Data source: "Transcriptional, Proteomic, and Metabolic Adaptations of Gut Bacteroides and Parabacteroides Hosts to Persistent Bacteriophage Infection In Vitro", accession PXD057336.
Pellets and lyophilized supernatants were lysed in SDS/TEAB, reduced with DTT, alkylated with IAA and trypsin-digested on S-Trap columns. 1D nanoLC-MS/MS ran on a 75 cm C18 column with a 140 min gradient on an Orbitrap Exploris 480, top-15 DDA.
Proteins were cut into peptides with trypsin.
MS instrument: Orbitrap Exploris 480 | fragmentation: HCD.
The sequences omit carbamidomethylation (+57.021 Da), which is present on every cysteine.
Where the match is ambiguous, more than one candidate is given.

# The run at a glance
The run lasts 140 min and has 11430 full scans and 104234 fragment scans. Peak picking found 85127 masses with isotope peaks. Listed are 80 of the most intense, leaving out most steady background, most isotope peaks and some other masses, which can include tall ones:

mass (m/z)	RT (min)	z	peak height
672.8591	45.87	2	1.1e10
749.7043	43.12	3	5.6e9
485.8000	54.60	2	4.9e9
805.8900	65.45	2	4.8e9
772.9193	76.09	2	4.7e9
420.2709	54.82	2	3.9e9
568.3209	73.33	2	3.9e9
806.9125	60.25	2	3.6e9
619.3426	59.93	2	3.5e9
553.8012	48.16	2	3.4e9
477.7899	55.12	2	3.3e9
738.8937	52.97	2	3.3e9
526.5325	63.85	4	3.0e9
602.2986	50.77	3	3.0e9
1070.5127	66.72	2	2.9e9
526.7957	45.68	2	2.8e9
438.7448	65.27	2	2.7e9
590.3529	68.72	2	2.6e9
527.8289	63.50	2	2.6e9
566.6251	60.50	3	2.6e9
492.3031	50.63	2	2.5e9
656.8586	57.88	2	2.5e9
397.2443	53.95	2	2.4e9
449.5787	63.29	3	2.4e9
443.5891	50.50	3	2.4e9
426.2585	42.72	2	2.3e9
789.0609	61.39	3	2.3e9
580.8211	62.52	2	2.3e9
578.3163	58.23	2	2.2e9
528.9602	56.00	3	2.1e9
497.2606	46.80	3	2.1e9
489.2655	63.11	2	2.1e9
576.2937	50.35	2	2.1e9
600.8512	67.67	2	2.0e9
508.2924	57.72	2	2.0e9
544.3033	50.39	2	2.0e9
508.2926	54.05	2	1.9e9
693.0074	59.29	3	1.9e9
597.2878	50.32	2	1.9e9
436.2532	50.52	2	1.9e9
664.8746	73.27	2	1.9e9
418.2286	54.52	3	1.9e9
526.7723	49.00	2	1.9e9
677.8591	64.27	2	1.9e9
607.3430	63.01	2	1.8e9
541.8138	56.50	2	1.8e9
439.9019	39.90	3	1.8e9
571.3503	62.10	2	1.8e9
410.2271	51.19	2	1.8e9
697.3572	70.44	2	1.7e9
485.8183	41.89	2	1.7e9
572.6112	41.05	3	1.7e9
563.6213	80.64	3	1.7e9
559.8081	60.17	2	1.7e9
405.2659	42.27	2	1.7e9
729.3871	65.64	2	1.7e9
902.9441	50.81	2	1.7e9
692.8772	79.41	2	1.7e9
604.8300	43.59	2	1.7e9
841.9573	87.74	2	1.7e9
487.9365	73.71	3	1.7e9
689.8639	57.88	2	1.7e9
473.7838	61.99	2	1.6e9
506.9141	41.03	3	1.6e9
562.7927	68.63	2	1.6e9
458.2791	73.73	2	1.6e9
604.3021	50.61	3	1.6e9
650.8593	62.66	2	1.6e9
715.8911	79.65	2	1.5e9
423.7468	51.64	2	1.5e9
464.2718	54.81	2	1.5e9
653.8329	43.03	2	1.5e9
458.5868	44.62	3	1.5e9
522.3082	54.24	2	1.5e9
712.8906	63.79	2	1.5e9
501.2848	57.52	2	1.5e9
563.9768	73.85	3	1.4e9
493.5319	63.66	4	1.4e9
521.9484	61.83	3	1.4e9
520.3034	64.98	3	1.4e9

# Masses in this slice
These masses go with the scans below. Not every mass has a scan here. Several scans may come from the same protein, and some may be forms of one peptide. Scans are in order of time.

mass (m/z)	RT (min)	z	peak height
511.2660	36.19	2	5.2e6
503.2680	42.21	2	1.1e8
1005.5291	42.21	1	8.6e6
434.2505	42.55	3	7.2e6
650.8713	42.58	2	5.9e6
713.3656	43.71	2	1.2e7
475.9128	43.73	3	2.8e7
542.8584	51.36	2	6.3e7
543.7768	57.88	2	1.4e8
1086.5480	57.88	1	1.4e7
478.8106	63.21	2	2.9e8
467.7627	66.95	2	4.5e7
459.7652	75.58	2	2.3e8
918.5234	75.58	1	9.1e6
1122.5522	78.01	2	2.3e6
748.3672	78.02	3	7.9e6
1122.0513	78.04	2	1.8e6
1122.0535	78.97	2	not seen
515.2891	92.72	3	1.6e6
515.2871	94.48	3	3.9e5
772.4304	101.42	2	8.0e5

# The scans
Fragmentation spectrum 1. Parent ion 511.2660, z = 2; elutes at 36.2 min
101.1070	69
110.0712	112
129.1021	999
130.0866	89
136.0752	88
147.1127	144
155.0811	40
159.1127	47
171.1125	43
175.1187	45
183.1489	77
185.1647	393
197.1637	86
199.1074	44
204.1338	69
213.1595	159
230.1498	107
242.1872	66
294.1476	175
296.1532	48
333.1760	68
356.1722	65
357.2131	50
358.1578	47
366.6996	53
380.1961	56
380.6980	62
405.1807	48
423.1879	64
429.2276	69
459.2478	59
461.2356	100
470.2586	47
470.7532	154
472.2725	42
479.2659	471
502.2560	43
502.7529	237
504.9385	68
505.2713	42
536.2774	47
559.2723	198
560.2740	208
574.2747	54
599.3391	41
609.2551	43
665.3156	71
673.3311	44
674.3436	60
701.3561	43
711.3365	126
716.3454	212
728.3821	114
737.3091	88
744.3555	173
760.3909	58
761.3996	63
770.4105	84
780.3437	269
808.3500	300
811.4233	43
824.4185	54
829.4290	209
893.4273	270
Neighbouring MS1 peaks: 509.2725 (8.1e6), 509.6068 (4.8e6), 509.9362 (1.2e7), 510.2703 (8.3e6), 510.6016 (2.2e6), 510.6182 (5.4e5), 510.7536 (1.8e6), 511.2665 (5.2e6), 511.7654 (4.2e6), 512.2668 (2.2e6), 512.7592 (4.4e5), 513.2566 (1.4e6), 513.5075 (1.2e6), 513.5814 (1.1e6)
Call: KLDEIEM[+15.9949]K
ID confidence: 99%
Lower-ranked matches: none found
Peaks accounted for:
101.11  a1
129.10  y1-H2O
130.09  y1-NH3
147.11  y1
230.15  y2-CH4SO
242.19  b2
294.15  y2
357.21  b3
358.16  int LDE
405.18  y3-H2O
423.19  y3
472.27  y4-CH4SO
479.27  precursor-CH4SO 2+
502.26  precursor-H2O 2+
502.75  precursor-NH3 2+
536.28  y4
599.34  b5
665.32  y5
716.35  y6-CH4SO
728.38  b6
780.34  y6
811.42  b7-CH4SO
829.43  y7-CH4SO
893.43  y7

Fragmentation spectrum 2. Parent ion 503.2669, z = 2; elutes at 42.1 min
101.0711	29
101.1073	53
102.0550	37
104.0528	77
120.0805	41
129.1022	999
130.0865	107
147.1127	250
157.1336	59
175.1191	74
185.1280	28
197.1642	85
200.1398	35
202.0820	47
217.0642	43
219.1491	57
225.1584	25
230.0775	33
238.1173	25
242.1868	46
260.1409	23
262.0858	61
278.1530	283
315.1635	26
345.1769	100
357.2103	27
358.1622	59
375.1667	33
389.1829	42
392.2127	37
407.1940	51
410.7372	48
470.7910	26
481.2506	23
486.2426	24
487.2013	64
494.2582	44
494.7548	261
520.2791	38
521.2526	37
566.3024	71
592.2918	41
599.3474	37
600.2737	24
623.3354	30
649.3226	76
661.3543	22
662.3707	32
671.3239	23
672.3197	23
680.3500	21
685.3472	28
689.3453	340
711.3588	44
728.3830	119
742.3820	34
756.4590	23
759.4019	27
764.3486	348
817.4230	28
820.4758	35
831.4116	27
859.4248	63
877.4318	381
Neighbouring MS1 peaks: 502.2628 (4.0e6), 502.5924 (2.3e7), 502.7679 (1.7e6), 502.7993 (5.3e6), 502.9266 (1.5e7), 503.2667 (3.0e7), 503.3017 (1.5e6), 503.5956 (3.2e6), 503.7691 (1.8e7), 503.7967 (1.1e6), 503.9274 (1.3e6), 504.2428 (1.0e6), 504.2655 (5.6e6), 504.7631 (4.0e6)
Compared with scan 1, this peptide measures about 16.00 Da lighter. The peaks in common include that scan's b2, b3, b6 and y1. Shifted by that mass: that scan's y2 to 278.15, y3 to 407.19, y4 to 520.28, y5 to 649.32, y6 to 764.35.
Call: KLDEIEMK
ID confidence: 99%
Lower-ranked matches: none found
Peaks accounted for:
101.11  a1
102.06  Imm-E
104.05  Imm-M
129.10  y1-H2O
130.09  y1-NH3
147.11  y1
225.16  b2-NH3
242.19  b2
260.14  y2-H2O
278.15  y2
357.21  b3
358.16  int LDE
389.18  y3-H2O
407.19  y3
487.20  int DEIE
494.26  precursor-H2O 2+
494.75  precursor-NH3 2+
520.28  y4
649.32  y5
711.36  b6-NH3
728.38  b6
764.35  y6
859.42  b7
877.43  y7
Likely co-fragmented peptide: M[+15.9949]NLSNLKPAEGSTK [z=3] - b2 262.09, b3 375.17, y4 392.21, y5 521.25, y6 592.29, y7 689.35, b7 817.42

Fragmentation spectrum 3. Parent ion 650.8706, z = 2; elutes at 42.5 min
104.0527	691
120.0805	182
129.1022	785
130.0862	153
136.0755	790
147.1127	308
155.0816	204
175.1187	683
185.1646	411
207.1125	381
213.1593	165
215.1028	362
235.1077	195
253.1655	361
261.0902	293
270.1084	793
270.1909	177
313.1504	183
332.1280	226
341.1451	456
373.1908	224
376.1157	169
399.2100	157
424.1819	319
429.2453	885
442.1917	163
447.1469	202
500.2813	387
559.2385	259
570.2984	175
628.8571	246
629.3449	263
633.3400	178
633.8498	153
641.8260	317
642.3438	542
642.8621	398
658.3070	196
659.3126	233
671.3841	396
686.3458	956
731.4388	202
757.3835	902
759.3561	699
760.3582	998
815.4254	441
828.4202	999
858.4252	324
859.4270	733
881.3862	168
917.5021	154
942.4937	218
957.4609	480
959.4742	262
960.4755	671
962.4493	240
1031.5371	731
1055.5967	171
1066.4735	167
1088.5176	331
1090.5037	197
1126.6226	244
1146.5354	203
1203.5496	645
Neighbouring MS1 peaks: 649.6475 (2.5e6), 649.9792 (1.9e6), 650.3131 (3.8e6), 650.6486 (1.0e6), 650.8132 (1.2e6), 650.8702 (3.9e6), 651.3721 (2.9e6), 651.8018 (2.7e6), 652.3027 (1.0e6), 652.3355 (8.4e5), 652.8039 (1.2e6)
Call: IRNGETLGTIAR
ID confidence: 90%
Lower-ranked matches: none found
Peaks accounted for:
175.12  y1
253.17  b2-NH3
270.19  b2
500.28  y5-NH3
570.30  b5
731.44  y7
917.50  y9
942.49  b9
1031.54  y10
1055.60  b10
1126.62  b11
Likely co-fragmented peptide: VDMEAAGEAPANK [z=2] - y1 147.11, b2 215.10, y4 429.25, y7 686.35, y8 757.38, y9 828.42, y10 957.46

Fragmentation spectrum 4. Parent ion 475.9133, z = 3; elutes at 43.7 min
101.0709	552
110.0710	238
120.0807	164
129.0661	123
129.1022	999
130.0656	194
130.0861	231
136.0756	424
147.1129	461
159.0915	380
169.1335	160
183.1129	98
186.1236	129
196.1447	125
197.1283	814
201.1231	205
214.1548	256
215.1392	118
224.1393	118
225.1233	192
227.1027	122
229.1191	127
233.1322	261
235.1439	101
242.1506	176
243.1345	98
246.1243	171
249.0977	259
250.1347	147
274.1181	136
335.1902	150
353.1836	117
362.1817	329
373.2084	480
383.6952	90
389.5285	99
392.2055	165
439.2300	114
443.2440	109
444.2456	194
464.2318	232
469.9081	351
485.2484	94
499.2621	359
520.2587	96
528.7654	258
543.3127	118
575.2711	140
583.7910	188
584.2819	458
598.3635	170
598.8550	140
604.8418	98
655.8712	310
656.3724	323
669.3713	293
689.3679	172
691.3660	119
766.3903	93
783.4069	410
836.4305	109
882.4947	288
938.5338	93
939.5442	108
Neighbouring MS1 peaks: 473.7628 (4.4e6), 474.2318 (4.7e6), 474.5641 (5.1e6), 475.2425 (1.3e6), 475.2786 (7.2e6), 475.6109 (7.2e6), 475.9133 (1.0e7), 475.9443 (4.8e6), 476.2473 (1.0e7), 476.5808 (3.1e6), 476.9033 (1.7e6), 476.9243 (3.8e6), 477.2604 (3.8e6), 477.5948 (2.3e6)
Call: QLQSWNGLHNTK
ID confidence: 99%
Lower-ranked matches: none found
Peaks accounted for:
101.07  a1
110.07  Imm-H
129.10  y1-H2O
130.09  y1-NH3
147.11  y1
159.09  Imm-W
214.15  a2
224.14  b2-H2O
225.12  b2-NH3
242.15  b2
246.12  int SW-CO
250.13  y4 2+
274.12  int SW
335.19  y6 2+
353.18  b3-NH3
383.70  y7-NH3 2+
392.21  y7 2+
439.23  b4-H2O
469.91  precursor-H2O 3+
485.25  y8 2+
499.26  y4
520.26  y9-NH3 2+
528.77  y9 2+
583.79  y10-H2O 2+
584.28  y10-NH3 2+
669.37  y6
766.39  y7-NH3
783.41  y7
Likely co-fragmented peptide: LDGKKPEIGIPEK [z=3] - b2 229.12, y3 373.21, y5 543.31, y8 882.49, b9 938.53

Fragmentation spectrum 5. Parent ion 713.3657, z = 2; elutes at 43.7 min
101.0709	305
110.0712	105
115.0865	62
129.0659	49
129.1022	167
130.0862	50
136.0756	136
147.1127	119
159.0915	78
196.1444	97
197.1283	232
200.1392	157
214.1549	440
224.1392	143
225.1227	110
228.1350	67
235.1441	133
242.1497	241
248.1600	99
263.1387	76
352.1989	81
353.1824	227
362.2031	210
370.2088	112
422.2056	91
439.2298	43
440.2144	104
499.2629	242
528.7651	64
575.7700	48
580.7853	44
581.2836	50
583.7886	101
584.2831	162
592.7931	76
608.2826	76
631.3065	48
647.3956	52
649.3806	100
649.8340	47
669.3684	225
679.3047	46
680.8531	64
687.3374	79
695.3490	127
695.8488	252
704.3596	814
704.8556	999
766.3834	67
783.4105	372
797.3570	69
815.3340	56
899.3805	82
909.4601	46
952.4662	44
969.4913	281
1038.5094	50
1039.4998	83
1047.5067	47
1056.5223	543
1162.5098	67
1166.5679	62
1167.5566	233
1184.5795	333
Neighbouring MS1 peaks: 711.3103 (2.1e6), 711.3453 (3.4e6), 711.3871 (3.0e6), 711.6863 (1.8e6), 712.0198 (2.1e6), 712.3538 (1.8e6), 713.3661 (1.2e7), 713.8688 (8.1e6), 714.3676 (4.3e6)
Same neutral mass as scan 4, at another charge and at about the same time. The peaks in common include scan 4's b2, y1, y4, y6, y7 and y9 2+.
Call: QLQSWNGLHNTK
ID confidence: 99%
Lower-ranked matches: none found
Peaks accounted for:
101.07  a1
110.07  Imm-H
129.10  y1-H2O
130.09  y1-NH3
147.11  y1
159.09  Imm-W
214.15  a2
224.14  b2-H2O
225.12  b2-NH3
242.15  b2
248.16  y2
352.20  b3-H2O
353.18  b3-NH3
362.20  y3
370.21  b3
439.23  b4-H2O
440.21  b4-NH3
499.26  y4
528.77  y9 2+
580.79  b10-H2O 2+
581.28  b10-H2O 2+ 13C
583.79  y10-H2O 2+
584.28  y10-NH3 2+
592.79  y10 2+
631.31  b11-H2O 2+
669.37  y6
704.36  precursor-H2O 2+
704.86  precursor-NH3 2+
766.38  y7-NH3
783.41  y7
797.36  b7-NH3
909.46  b8-H2O
952.47  y8-NH3
969.49  y8
1038.51  y9-H2O
1039.50  y9-NH3
1047.51  b9-NH3
1056.52  y9
1166.57  y10-H2O
1167.56  y10-NH3
1184.58  y10

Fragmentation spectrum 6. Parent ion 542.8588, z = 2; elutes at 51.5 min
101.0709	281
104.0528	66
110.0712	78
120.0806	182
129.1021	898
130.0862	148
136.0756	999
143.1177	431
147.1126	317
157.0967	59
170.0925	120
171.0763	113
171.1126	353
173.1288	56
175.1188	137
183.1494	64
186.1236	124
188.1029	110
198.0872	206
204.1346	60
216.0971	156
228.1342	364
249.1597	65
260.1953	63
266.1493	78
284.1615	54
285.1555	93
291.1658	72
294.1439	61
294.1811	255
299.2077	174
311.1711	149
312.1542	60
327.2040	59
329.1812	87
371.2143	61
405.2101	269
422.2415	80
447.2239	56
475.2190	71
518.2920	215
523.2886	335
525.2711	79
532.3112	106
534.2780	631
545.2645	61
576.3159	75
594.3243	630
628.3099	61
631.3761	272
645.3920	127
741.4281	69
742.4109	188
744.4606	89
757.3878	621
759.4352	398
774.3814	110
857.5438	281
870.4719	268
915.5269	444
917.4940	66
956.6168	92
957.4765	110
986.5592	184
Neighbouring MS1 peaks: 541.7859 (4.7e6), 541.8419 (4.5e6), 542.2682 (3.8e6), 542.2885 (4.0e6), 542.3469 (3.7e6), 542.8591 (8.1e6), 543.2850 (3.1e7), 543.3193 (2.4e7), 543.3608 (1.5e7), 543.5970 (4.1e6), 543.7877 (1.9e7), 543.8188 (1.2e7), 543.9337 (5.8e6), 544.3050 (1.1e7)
Call: KVLVLGSGALK
ID confidence: 65%
Lower-ranked matches: KVIVLGSGALK, 25%
The sequence fits with Ile and with Leu.
Peaks accounted for (top candidate):
129.10  y1-H2O
130.09  y1-NH3
147.11  y1
260.20  y2
532.31  y6
645.39  y7
744.46  y8
857.54  y9
956.62  y10
Likely co-fragmented peptide: VAGVQIINSGK [z=2] - b2 171.11, y2 204.13, b3 228.13, y3 291.17, b4 327.20, y4 405.21, y5 518.29, y6 631.38, y7 759.44, y9 915.53, y10 986.56

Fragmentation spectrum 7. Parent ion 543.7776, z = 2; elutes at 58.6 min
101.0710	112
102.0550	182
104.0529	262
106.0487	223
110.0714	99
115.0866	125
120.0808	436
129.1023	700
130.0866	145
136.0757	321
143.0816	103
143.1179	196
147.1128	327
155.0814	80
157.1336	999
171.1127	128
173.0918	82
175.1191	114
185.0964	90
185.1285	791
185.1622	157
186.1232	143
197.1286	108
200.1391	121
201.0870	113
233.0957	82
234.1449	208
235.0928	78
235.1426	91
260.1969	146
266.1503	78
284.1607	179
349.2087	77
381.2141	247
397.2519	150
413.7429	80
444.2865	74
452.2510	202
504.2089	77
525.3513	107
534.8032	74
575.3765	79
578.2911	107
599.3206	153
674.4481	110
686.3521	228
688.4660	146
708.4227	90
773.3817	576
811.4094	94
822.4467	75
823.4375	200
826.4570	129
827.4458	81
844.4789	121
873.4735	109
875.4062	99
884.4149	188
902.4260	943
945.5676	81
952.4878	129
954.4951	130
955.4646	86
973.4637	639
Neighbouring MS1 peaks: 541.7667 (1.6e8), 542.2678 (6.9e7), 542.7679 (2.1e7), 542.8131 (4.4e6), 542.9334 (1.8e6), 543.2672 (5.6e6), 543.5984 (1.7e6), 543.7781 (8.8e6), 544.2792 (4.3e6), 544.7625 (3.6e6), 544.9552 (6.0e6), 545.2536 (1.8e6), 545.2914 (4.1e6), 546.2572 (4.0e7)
Call: LAESSFAFSK
ID confidence: 99%
Lower-ranked matches: none found
Peaks accounted for:
102.06  Imm-E
120.08  Imm-F
129.10  y1-H2O
130.09  y1-NH3
147.11  y1
157.13  a2
173.09  int AE-CO
185.13  b2
201.09  int AE
234.14  y2
381.21  y3
452.25  y4
599.32  y5
686.35  y6
773.38  y7
884.41  y8-H2O
902.43  y8
973.46  y9

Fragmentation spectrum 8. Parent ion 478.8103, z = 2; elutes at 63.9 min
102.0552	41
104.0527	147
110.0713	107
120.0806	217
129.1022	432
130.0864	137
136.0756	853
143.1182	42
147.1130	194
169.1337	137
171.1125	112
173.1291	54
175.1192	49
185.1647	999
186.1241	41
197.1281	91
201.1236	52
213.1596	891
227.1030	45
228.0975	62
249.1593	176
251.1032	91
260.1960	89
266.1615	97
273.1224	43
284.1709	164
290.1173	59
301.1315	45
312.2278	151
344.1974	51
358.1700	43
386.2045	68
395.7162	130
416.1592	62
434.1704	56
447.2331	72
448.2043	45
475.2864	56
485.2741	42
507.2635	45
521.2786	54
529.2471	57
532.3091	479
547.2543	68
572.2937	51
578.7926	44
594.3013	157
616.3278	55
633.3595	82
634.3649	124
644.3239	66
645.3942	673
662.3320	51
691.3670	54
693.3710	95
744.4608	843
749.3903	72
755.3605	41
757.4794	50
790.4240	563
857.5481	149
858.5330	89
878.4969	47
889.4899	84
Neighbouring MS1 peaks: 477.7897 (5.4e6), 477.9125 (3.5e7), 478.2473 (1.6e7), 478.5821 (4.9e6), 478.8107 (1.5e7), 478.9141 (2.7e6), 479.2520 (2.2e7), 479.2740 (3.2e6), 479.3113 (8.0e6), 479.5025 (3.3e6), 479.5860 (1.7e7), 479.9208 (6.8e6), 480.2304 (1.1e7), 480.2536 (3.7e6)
Call: VLVLGSGALK
ID confidence: 75%
Lower-ranked matches: VIVLGSGALK, 25%
The sequence fits with Ile and with Leu.
Peaks accounted for (top candidate):
129.10  y1-H2O
130.09  y1-NH3
147.11  y1
185.16  a2
213.16  b2
260.20  y2
312.23  b3
475.29  y5
532.31  y6
645.39  y7
744.46  y8
857.55  y9
Likely co-fragmented peptide: IGSTGMVPVFYHK [z=3] - b2 171.11, y2 284.17, y3 447.23, b6 547.25, y4 594.30, y5 693.37, y6 790.42, y7 889.49

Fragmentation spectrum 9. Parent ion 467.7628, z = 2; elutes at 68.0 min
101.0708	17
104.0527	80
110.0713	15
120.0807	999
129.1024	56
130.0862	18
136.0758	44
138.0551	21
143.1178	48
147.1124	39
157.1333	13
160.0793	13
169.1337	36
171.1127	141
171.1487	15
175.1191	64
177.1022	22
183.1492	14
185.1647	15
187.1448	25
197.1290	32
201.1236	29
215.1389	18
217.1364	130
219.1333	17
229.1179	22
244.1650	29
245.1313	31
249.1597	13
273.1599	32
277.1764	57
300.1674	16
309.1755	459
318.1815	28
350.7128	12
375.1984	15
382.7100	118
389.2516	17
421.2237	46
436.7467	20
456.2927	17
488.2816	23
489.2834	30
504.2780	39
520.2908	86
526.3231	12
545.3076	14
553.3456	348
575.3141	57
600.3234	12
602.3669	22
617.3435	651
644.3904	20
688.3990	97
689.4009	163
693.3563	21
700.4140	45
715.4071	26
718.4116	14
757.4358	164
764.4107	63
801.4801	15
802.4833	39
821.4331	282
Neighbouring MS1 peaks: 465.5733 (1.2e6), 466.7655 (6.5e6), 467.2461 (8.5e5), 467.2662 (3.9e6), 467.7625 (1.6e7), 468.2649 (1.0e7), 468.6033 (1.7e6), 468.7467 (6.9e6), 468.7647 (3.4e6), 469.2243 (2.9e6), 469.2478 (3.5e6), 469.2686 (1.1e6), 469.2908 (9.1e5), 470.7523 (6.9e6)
Call: IGFPVM[+15.9949]VR
ID confidence: 99%
Lower-ranked matches: none found
Peaks accounted for:
104.05  Imm-M
120.08  Imm-F
143.12  a2
169.13  int PV-CO
171.11  b2
175.12  y1
197.13  int PV
277.18  y5-CH4SO 2+
300.17  b3-H2O
309.18  y5 2+
318.18  b3
350.71  y6-CH4SO 2+
382.71  y6 2+
421.22  y3
456.29  y4-CH4SO
520.29  y4
553.35  y5-CH4SO
600.32  y5-NH3
617.34  y5
700.41  y6-CH4SO
757.44  y7-CH4SO
764.41  y6
821.43  y7

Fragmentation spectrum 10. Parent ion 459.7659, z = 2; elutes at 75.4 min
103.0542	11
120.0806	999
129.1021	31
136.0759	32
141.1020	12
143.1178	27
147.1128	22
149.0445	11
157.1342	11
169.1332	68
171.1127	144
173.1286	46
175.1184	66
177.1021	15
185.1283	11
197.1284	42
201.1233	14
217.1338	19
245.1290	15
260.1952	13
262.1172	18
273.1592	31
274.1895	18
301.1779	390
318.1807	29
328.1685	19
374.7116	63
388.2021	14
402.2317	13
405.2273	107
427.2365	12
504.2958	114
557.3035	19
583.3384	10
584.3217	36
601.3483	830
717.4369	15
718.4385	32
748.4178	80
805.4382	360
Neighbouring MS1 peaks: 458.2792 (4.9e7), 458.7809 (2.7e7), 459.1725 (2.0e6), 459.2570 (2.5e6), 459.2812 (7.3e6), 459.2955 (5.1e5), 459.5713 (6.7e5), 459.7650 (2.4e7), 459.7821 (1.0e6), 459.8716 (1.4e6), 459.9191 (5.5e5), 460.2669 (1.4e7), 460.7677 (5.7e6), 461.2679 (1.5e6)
Relative to scan 9, the neutral mass is about 15.99 Da lighter. Recurring here: that scan's b2, b3 and y1. Moved by the same mass, divided by the ion's charge: that scan's y3 to 405.23, y4 to 504.30, y5 to 601.35, y5 2+ to 301.18, y6 to 748.42.
Call: IGFPVMVR
ID confidence: 99%
Lower-ranked matches: none found
Peaks accounted for:
120.08  Imm-F
143.12  a2
169.13  int PV-CO
171.11  b2
175.12  y1
197.13  int PV
217.13  int FP-CO
245.13  int FP
274.19  y2
301.18  y5 2+
318.18  b3
328.17  int PVM
374.71  y6 2+
388.20  y3-NH3
405.23  y3
427.24  int PVMV
504.30  y4
584.32  y5-NH3
601.35  y5
748.42  y6
805.44  y7

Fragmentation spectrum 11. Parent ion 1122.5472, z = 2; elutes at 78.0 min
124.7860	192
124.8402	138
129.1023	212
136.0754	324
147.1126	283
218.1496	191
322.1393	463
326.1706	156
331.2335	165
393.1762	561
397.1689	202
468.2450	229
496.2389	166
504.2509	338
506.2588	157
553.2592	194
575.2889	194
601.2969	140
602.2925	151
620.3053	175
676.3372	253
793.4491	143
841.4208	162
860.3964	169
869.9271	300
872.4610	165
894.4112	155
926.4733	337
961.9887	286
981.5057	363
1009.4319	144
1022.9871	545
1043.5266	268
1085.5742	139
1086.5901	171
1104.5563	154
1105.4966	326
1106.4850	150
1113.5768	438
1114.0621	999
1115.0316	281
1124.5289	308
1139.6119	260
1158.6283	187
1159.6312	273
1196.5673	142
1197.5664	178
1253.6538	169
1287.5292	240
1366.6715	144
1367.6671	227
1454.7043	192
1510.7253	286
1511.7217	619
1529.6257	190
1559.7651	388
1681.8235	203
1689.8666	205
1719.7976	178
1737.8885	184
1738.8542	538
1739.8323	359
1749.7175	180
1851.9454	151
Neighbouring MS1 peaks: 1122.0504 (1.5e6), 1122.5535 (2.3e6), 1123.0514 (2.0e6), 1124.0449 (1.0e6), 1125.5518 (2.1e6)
Call: SAYALGGLGSGICQ[+0.9840]DKEEFLK
ID confidence: 90%
Lower-ranked matches: none found
Peaks accounted for:
129.10  y1-H2O
136.08  Imm-Y
147.11  y1
322.14  b3
393.18  b4
506.26  b5
602.29  b7-H2O
620.31  b7
793.45  y6
841.42  y15 2+
869.93  y16 2+
926.47  y17 2+
961.99  y18 2+
1043.53  y19 2+
1114.06  precursor-NH3 2+
1197.57  y9
1367.67  y11
1454.70  y12
1511.72  y13
1681.82  y15
1738.85  y16
1851.95  y17

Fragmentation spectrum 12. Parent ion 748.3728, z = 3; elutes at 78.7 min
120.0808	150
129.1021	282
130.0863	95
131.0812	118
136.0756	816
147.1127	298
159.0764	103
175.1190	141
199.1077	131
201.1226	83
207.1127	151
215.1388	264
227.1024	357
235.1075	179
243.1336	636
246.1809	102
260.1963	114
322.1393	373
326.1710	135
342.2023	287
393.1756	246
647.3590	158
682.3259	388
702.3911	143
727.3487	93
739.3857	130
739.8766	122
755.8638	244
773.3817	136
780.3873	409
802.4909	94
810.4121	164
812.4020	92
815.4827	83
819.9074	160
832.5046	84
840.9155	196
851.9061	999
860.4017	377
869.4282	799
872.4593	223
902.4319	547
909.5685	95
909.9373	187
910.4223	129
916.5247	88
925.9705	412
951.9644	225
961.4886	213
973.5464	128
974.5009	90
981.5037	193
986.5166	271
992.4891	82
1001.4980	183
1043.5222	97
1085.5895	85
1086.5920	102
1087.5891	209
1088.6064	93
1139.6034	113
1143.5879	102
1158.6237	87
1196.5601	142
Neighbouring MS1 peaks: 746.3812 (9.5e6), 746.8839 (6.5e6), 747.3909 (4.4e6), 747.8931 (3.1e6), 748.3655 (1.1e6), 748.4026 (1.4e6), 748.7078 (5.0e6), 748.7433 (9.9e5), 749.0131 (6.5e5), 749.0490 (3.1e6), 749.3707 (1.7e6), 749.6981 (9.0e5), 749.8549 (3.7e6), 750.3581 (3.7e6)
Against scan 11, the neutral mass is about 0.98 Da lighter. The peaks in common include scan 11's b3, b4 and y1. Shifted by that mass, divided by the ion's charge: scan 11's y9 to 1196.56, y15 2+ to 840.92, y16 2+ to 869.43, y17 2+ to 925.97, y18 2+ to 961.49.
Call: SAYALGGLGSGICQDKEEFLK
ID confidence: 99%
Lower-ranked matches: none found
Peaks accounted for:
120.08  Imm-F
129.10  y1-H2O
130.09  y1-NH3
131.08  a2
136.08  Imm-Y
147.11  y1
159.08  b2
260.20  y2
322.14  b3
393.18  b4
727.35  y12 2+
755.86  y13 2+
812.40  y14 2+
840.92  y15 2+
869.43  y16 2+
925.97  y17 2+
961.49  y18 2+
1196.56  y9
Likely co-fragmented peptide: KAIELSTENVANGGGPFGAVIAK [z=3] - y10 916.52, y11 973.55, b9 986.52, b10 1085.59, y12 1087.59, y13 1158.62

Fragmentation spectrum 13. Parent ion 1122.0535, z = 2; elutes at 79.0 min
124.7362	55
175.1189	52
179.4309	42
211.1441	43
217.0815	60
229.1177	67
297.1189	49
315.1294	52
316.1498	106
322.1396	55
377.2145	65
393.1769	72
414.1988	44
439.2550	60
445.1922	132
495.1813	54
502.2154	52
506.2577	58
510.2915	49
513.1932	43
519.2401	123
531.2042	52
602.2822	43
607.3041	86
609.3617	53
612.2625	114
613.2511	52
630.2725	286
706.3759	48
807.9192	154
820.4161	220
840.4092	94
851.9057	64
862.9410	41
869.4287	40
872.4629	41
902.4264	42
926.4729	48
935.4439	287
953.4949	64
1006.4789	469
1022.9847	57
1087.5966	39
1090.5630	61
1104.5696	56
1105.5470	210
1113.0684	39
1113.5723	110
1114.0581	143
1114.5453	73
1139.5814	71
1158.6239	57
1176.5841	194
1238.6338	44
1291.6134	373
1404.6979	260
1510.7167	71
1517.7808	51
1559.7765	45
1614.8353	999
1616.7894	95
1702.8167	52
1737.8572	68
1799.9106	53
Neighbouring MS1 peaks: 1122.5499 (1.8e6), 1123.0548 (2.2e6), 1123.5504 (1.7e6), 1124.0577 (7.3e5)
Same neutral mass as scan 12, at another charge and at about the same time. The peaks in common include that scan's b3, b4 and y16 2+.
Call: SAYALGGLGSGICQDKEEFLK
ID confidence: 60%
Lower-ranked matches: none found
Peaks accounted for:
322.14  b3
393.18  b4
506.26  b5
869.43  y16 2+
1510.72  y13
1737.86  y16

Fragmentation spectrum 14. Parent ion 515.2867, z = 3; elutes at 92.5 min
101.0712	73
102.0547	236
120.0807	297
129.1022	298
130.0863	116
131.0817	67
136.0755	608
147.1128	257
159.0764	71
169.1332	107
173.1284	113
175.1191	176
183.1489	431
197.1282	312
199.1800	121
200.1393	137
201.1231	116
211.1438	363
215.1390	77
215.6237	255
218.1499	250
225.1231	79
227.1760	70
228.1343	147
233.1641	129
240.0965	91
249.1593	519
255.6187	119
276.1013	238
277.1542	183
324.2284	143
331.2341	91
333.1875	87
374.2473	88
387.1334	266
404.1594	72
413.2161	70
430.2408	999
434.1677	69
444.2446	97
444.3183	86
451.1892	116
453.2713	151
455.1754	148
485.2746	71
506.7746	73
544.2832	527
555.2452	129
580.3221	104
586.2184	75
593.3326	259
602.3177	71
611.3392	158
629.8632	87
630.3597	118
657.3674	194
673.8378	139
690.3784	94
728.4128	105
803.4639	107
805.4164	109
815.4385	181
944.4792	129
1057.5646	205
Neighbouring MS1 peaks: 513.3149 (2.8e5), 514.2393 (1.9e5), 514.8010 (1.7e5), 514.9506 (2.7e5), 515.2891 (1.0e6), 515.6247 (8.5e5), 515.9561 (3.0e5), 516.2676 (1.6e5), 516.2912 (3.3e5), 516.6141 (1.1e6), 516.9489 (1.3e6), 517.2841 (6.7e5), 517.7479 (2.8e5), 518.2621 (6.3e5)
Call: YLPIIESALNPSAR
ID confidence: 99%
Lower-ranked matches: none found
Peaks accounted for:
102.05  Imm-E
136.08  Imm-Y
175.12  y1
215.62  y4 2+
249.16  a2
277.15  b2
324.23  int LPI
333.19  y3
413.22  y4-NH3
430.24  y4
453.27  int PIIE
544.28  y5
611.34  int PIIESA
657.37  y6
815.44  y8
944.48  y9
1057.56  y10

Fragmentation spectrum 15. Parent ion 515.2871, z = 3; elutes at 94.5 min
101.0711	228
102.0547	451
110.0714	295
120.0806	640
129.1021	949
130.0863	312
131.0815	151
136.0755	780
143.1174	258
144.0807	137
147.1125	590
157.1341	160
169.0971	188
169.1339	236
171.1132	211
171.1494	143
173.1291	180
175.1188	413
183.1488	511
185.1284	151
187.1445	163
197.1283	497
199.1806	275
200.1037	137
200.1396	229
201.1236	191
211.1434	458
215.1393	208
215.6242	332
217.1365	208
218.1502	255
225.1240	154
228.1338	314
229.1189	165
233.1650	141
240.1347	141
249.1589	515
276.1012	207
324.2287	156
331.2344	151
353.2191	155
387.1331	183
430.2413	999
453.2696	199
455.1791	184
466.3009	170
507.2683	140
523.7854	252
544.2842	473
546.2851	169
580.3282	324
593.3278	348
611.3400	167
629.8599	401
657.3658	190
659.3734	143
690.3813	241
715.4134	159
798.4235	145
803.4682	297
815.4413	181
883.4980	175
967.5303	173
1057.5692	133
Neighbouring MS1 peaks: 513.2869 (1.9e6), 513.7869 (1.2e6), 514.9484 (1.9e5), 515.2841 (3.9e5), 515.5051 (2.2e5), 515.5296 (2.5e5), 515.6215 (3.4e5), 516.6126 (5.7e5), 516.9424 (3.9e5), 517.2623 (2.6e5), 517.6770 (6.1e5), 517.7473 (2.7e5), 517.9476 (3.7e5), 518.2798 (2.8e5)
The same precursor as scan 14, but 2 min later. Shared peaks include scan 14's y1, y4, y4 2+, y5, y6, y8 and y10.
Call: YLPIIESALNPSAR
ID confidence: 90%
Lower-ranked matches: none found
Peaks accounted for:
102.05  Imm-E
136.08  Imm-Y
175.12  y1
215.62  y4 2+
249.16  a2
324.23  int LPI
430.24  y4
453.27  int PIIE
544.28  y5
611.34  int PIIESA
657.37  y6
815.44  y8
1057.57  y10

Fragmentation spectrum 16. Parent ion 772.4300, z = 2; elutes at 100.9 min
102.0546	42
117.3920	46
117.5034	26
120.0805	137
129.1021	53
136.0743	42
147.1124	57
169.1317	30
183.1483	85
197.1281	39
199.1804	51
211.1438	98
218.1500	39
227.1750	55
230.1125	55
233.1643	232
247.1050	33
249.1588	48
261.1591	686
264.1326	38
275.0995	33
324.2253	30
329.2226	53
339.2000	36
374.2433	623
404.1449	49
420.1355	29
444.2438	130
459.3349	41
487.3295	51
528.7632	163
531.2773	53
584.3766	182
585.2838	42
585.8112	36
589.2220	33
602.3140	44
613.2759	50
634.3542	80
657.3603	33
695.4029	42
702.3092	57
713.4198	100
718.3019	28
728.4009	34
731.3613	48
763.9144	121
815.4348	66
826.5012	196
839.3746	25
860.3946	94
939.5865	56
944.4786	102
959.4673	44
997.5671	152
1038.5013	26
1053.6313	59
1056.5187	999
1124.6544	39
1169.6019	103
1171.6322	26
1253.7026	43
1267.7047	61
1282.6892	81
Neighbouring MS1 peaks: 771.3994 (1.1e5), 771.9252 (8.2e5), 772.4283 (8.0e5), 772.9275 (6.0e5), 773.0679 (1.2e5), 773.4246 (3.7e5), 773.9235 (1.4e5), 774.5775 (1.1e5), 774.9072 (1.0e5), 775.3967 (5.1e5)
Call: FLLLPVEEASPEAK via the M+1 peak
ID confidence: 90%
Lower-ranked matches: none found
Peaks accounted for:
102.05  Imm-E
120.08  Imm-F
129.10  y1-H2O
147.11  y1
169.13  int PV-CO
183.15  int LP-CO
197.13  int PV
199.18  int LL-CO
211.14  int LP
218.15  y2
227.18  int LL
233.16  a2
261.16  b2
324.23  int LLP
374.24  b3
444.24  y4
459.33  a4
487.33  b4
528.76  y10 2+
531.28  y5
584.38  b5
585.28  y6-NH3
602.31  y6
731.36  y7
860.39  y8
959.47  y9
1038.50  y10-H2O
1056.52  y10
1169.60  y11
1282.69  y12

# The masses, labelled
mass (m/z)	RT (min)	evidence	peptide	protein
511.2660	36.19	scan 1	KLDEIEM[+15.9949]K	carB
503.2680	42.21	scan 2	KLDEIEMK	carB
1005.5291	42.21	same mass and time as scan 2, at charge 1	KLDEIEMK	carB
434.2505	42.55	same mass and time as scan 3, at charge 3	IRNGETLGTIAR	LysM peptidoglycan-binding domain-containing protein (A0A415NC87)
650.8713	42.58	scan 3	IRNGETLGTIAR	LysM peptidoglycan-binding domain-containing protein (A0A415NC87)
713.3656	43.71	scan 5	QLQSWNGLHNTK	LysM peptidoglycan-binding domain-containing protein (A0A415NC87)
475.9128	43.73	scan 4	QLQSWNGLHNTK	LysM peptidoglycan-binding domain-containing protein (A0A415NC87)
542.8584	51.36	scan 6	KVLVLGSGALK (I or L uncertain)	carB
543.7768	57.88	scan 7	LAESSFAFSK	carB
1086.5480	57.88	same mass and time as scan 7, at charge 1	LAESSFAFSK	carB
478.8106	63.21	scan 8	VLVLGSGALK (I or L uncertain)	carB
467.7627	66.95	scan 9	IGFPVM[+15.9949]VR	carB
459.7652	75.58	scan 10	IGFPVMVR	carB
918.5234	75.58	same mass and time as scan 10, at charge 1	IGFPVMVR	carB
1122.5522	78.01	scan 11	SAYALGGLGSGICQ[+0.9840]DKEEFLK	carB
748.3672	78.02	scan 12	SAYALGGLGSGICQDKEEFLK	carB
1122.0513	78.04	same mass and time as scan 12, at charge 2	SAYALGGLGSGICQDKEEFLK	carB
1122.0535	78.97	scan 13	SAYALGGLGSGICQDKEEFLK (uncertain)	carB, if the peptide is right
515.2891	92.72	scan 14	YLPIIESALNPSAR	LysM peptidoglycan-binding domain-containing protein (A0A415NC87)
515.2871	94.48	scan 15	YLPIIESALNPSAR	LysM peptidoglycan-binding domain-containing protein (A0A415NC87)
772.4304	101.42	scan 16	FLLLPVEEASPEAK via the M+1 peak	DUF4980 domain-containing protein (A0AAQ0LMR9)

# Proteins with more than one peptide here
- Scans 1, 2, 6, 7, 8, 9, 10, 11 and 12: 6 peptides of Carbamoyl-phosphate synthase (Glutamine-hydrolyzing) large subunit (carB, A0AAQ0LNT8, Bacteroides intestinalis). These scans cover residues 7-17, 133-140 and 160-198 of its 1072 residues. Scan 13 may belong here too.
- Scans 3, 4, 5, 14 and 15: 3 peptides of LysM peptidoglycan-binding domain-containing protein (DWZ95_05510, A0A415NC87, Bacteroides intestinalis). These scans cover residues 154-167, 394-405 and 413-424 of its 435 residues.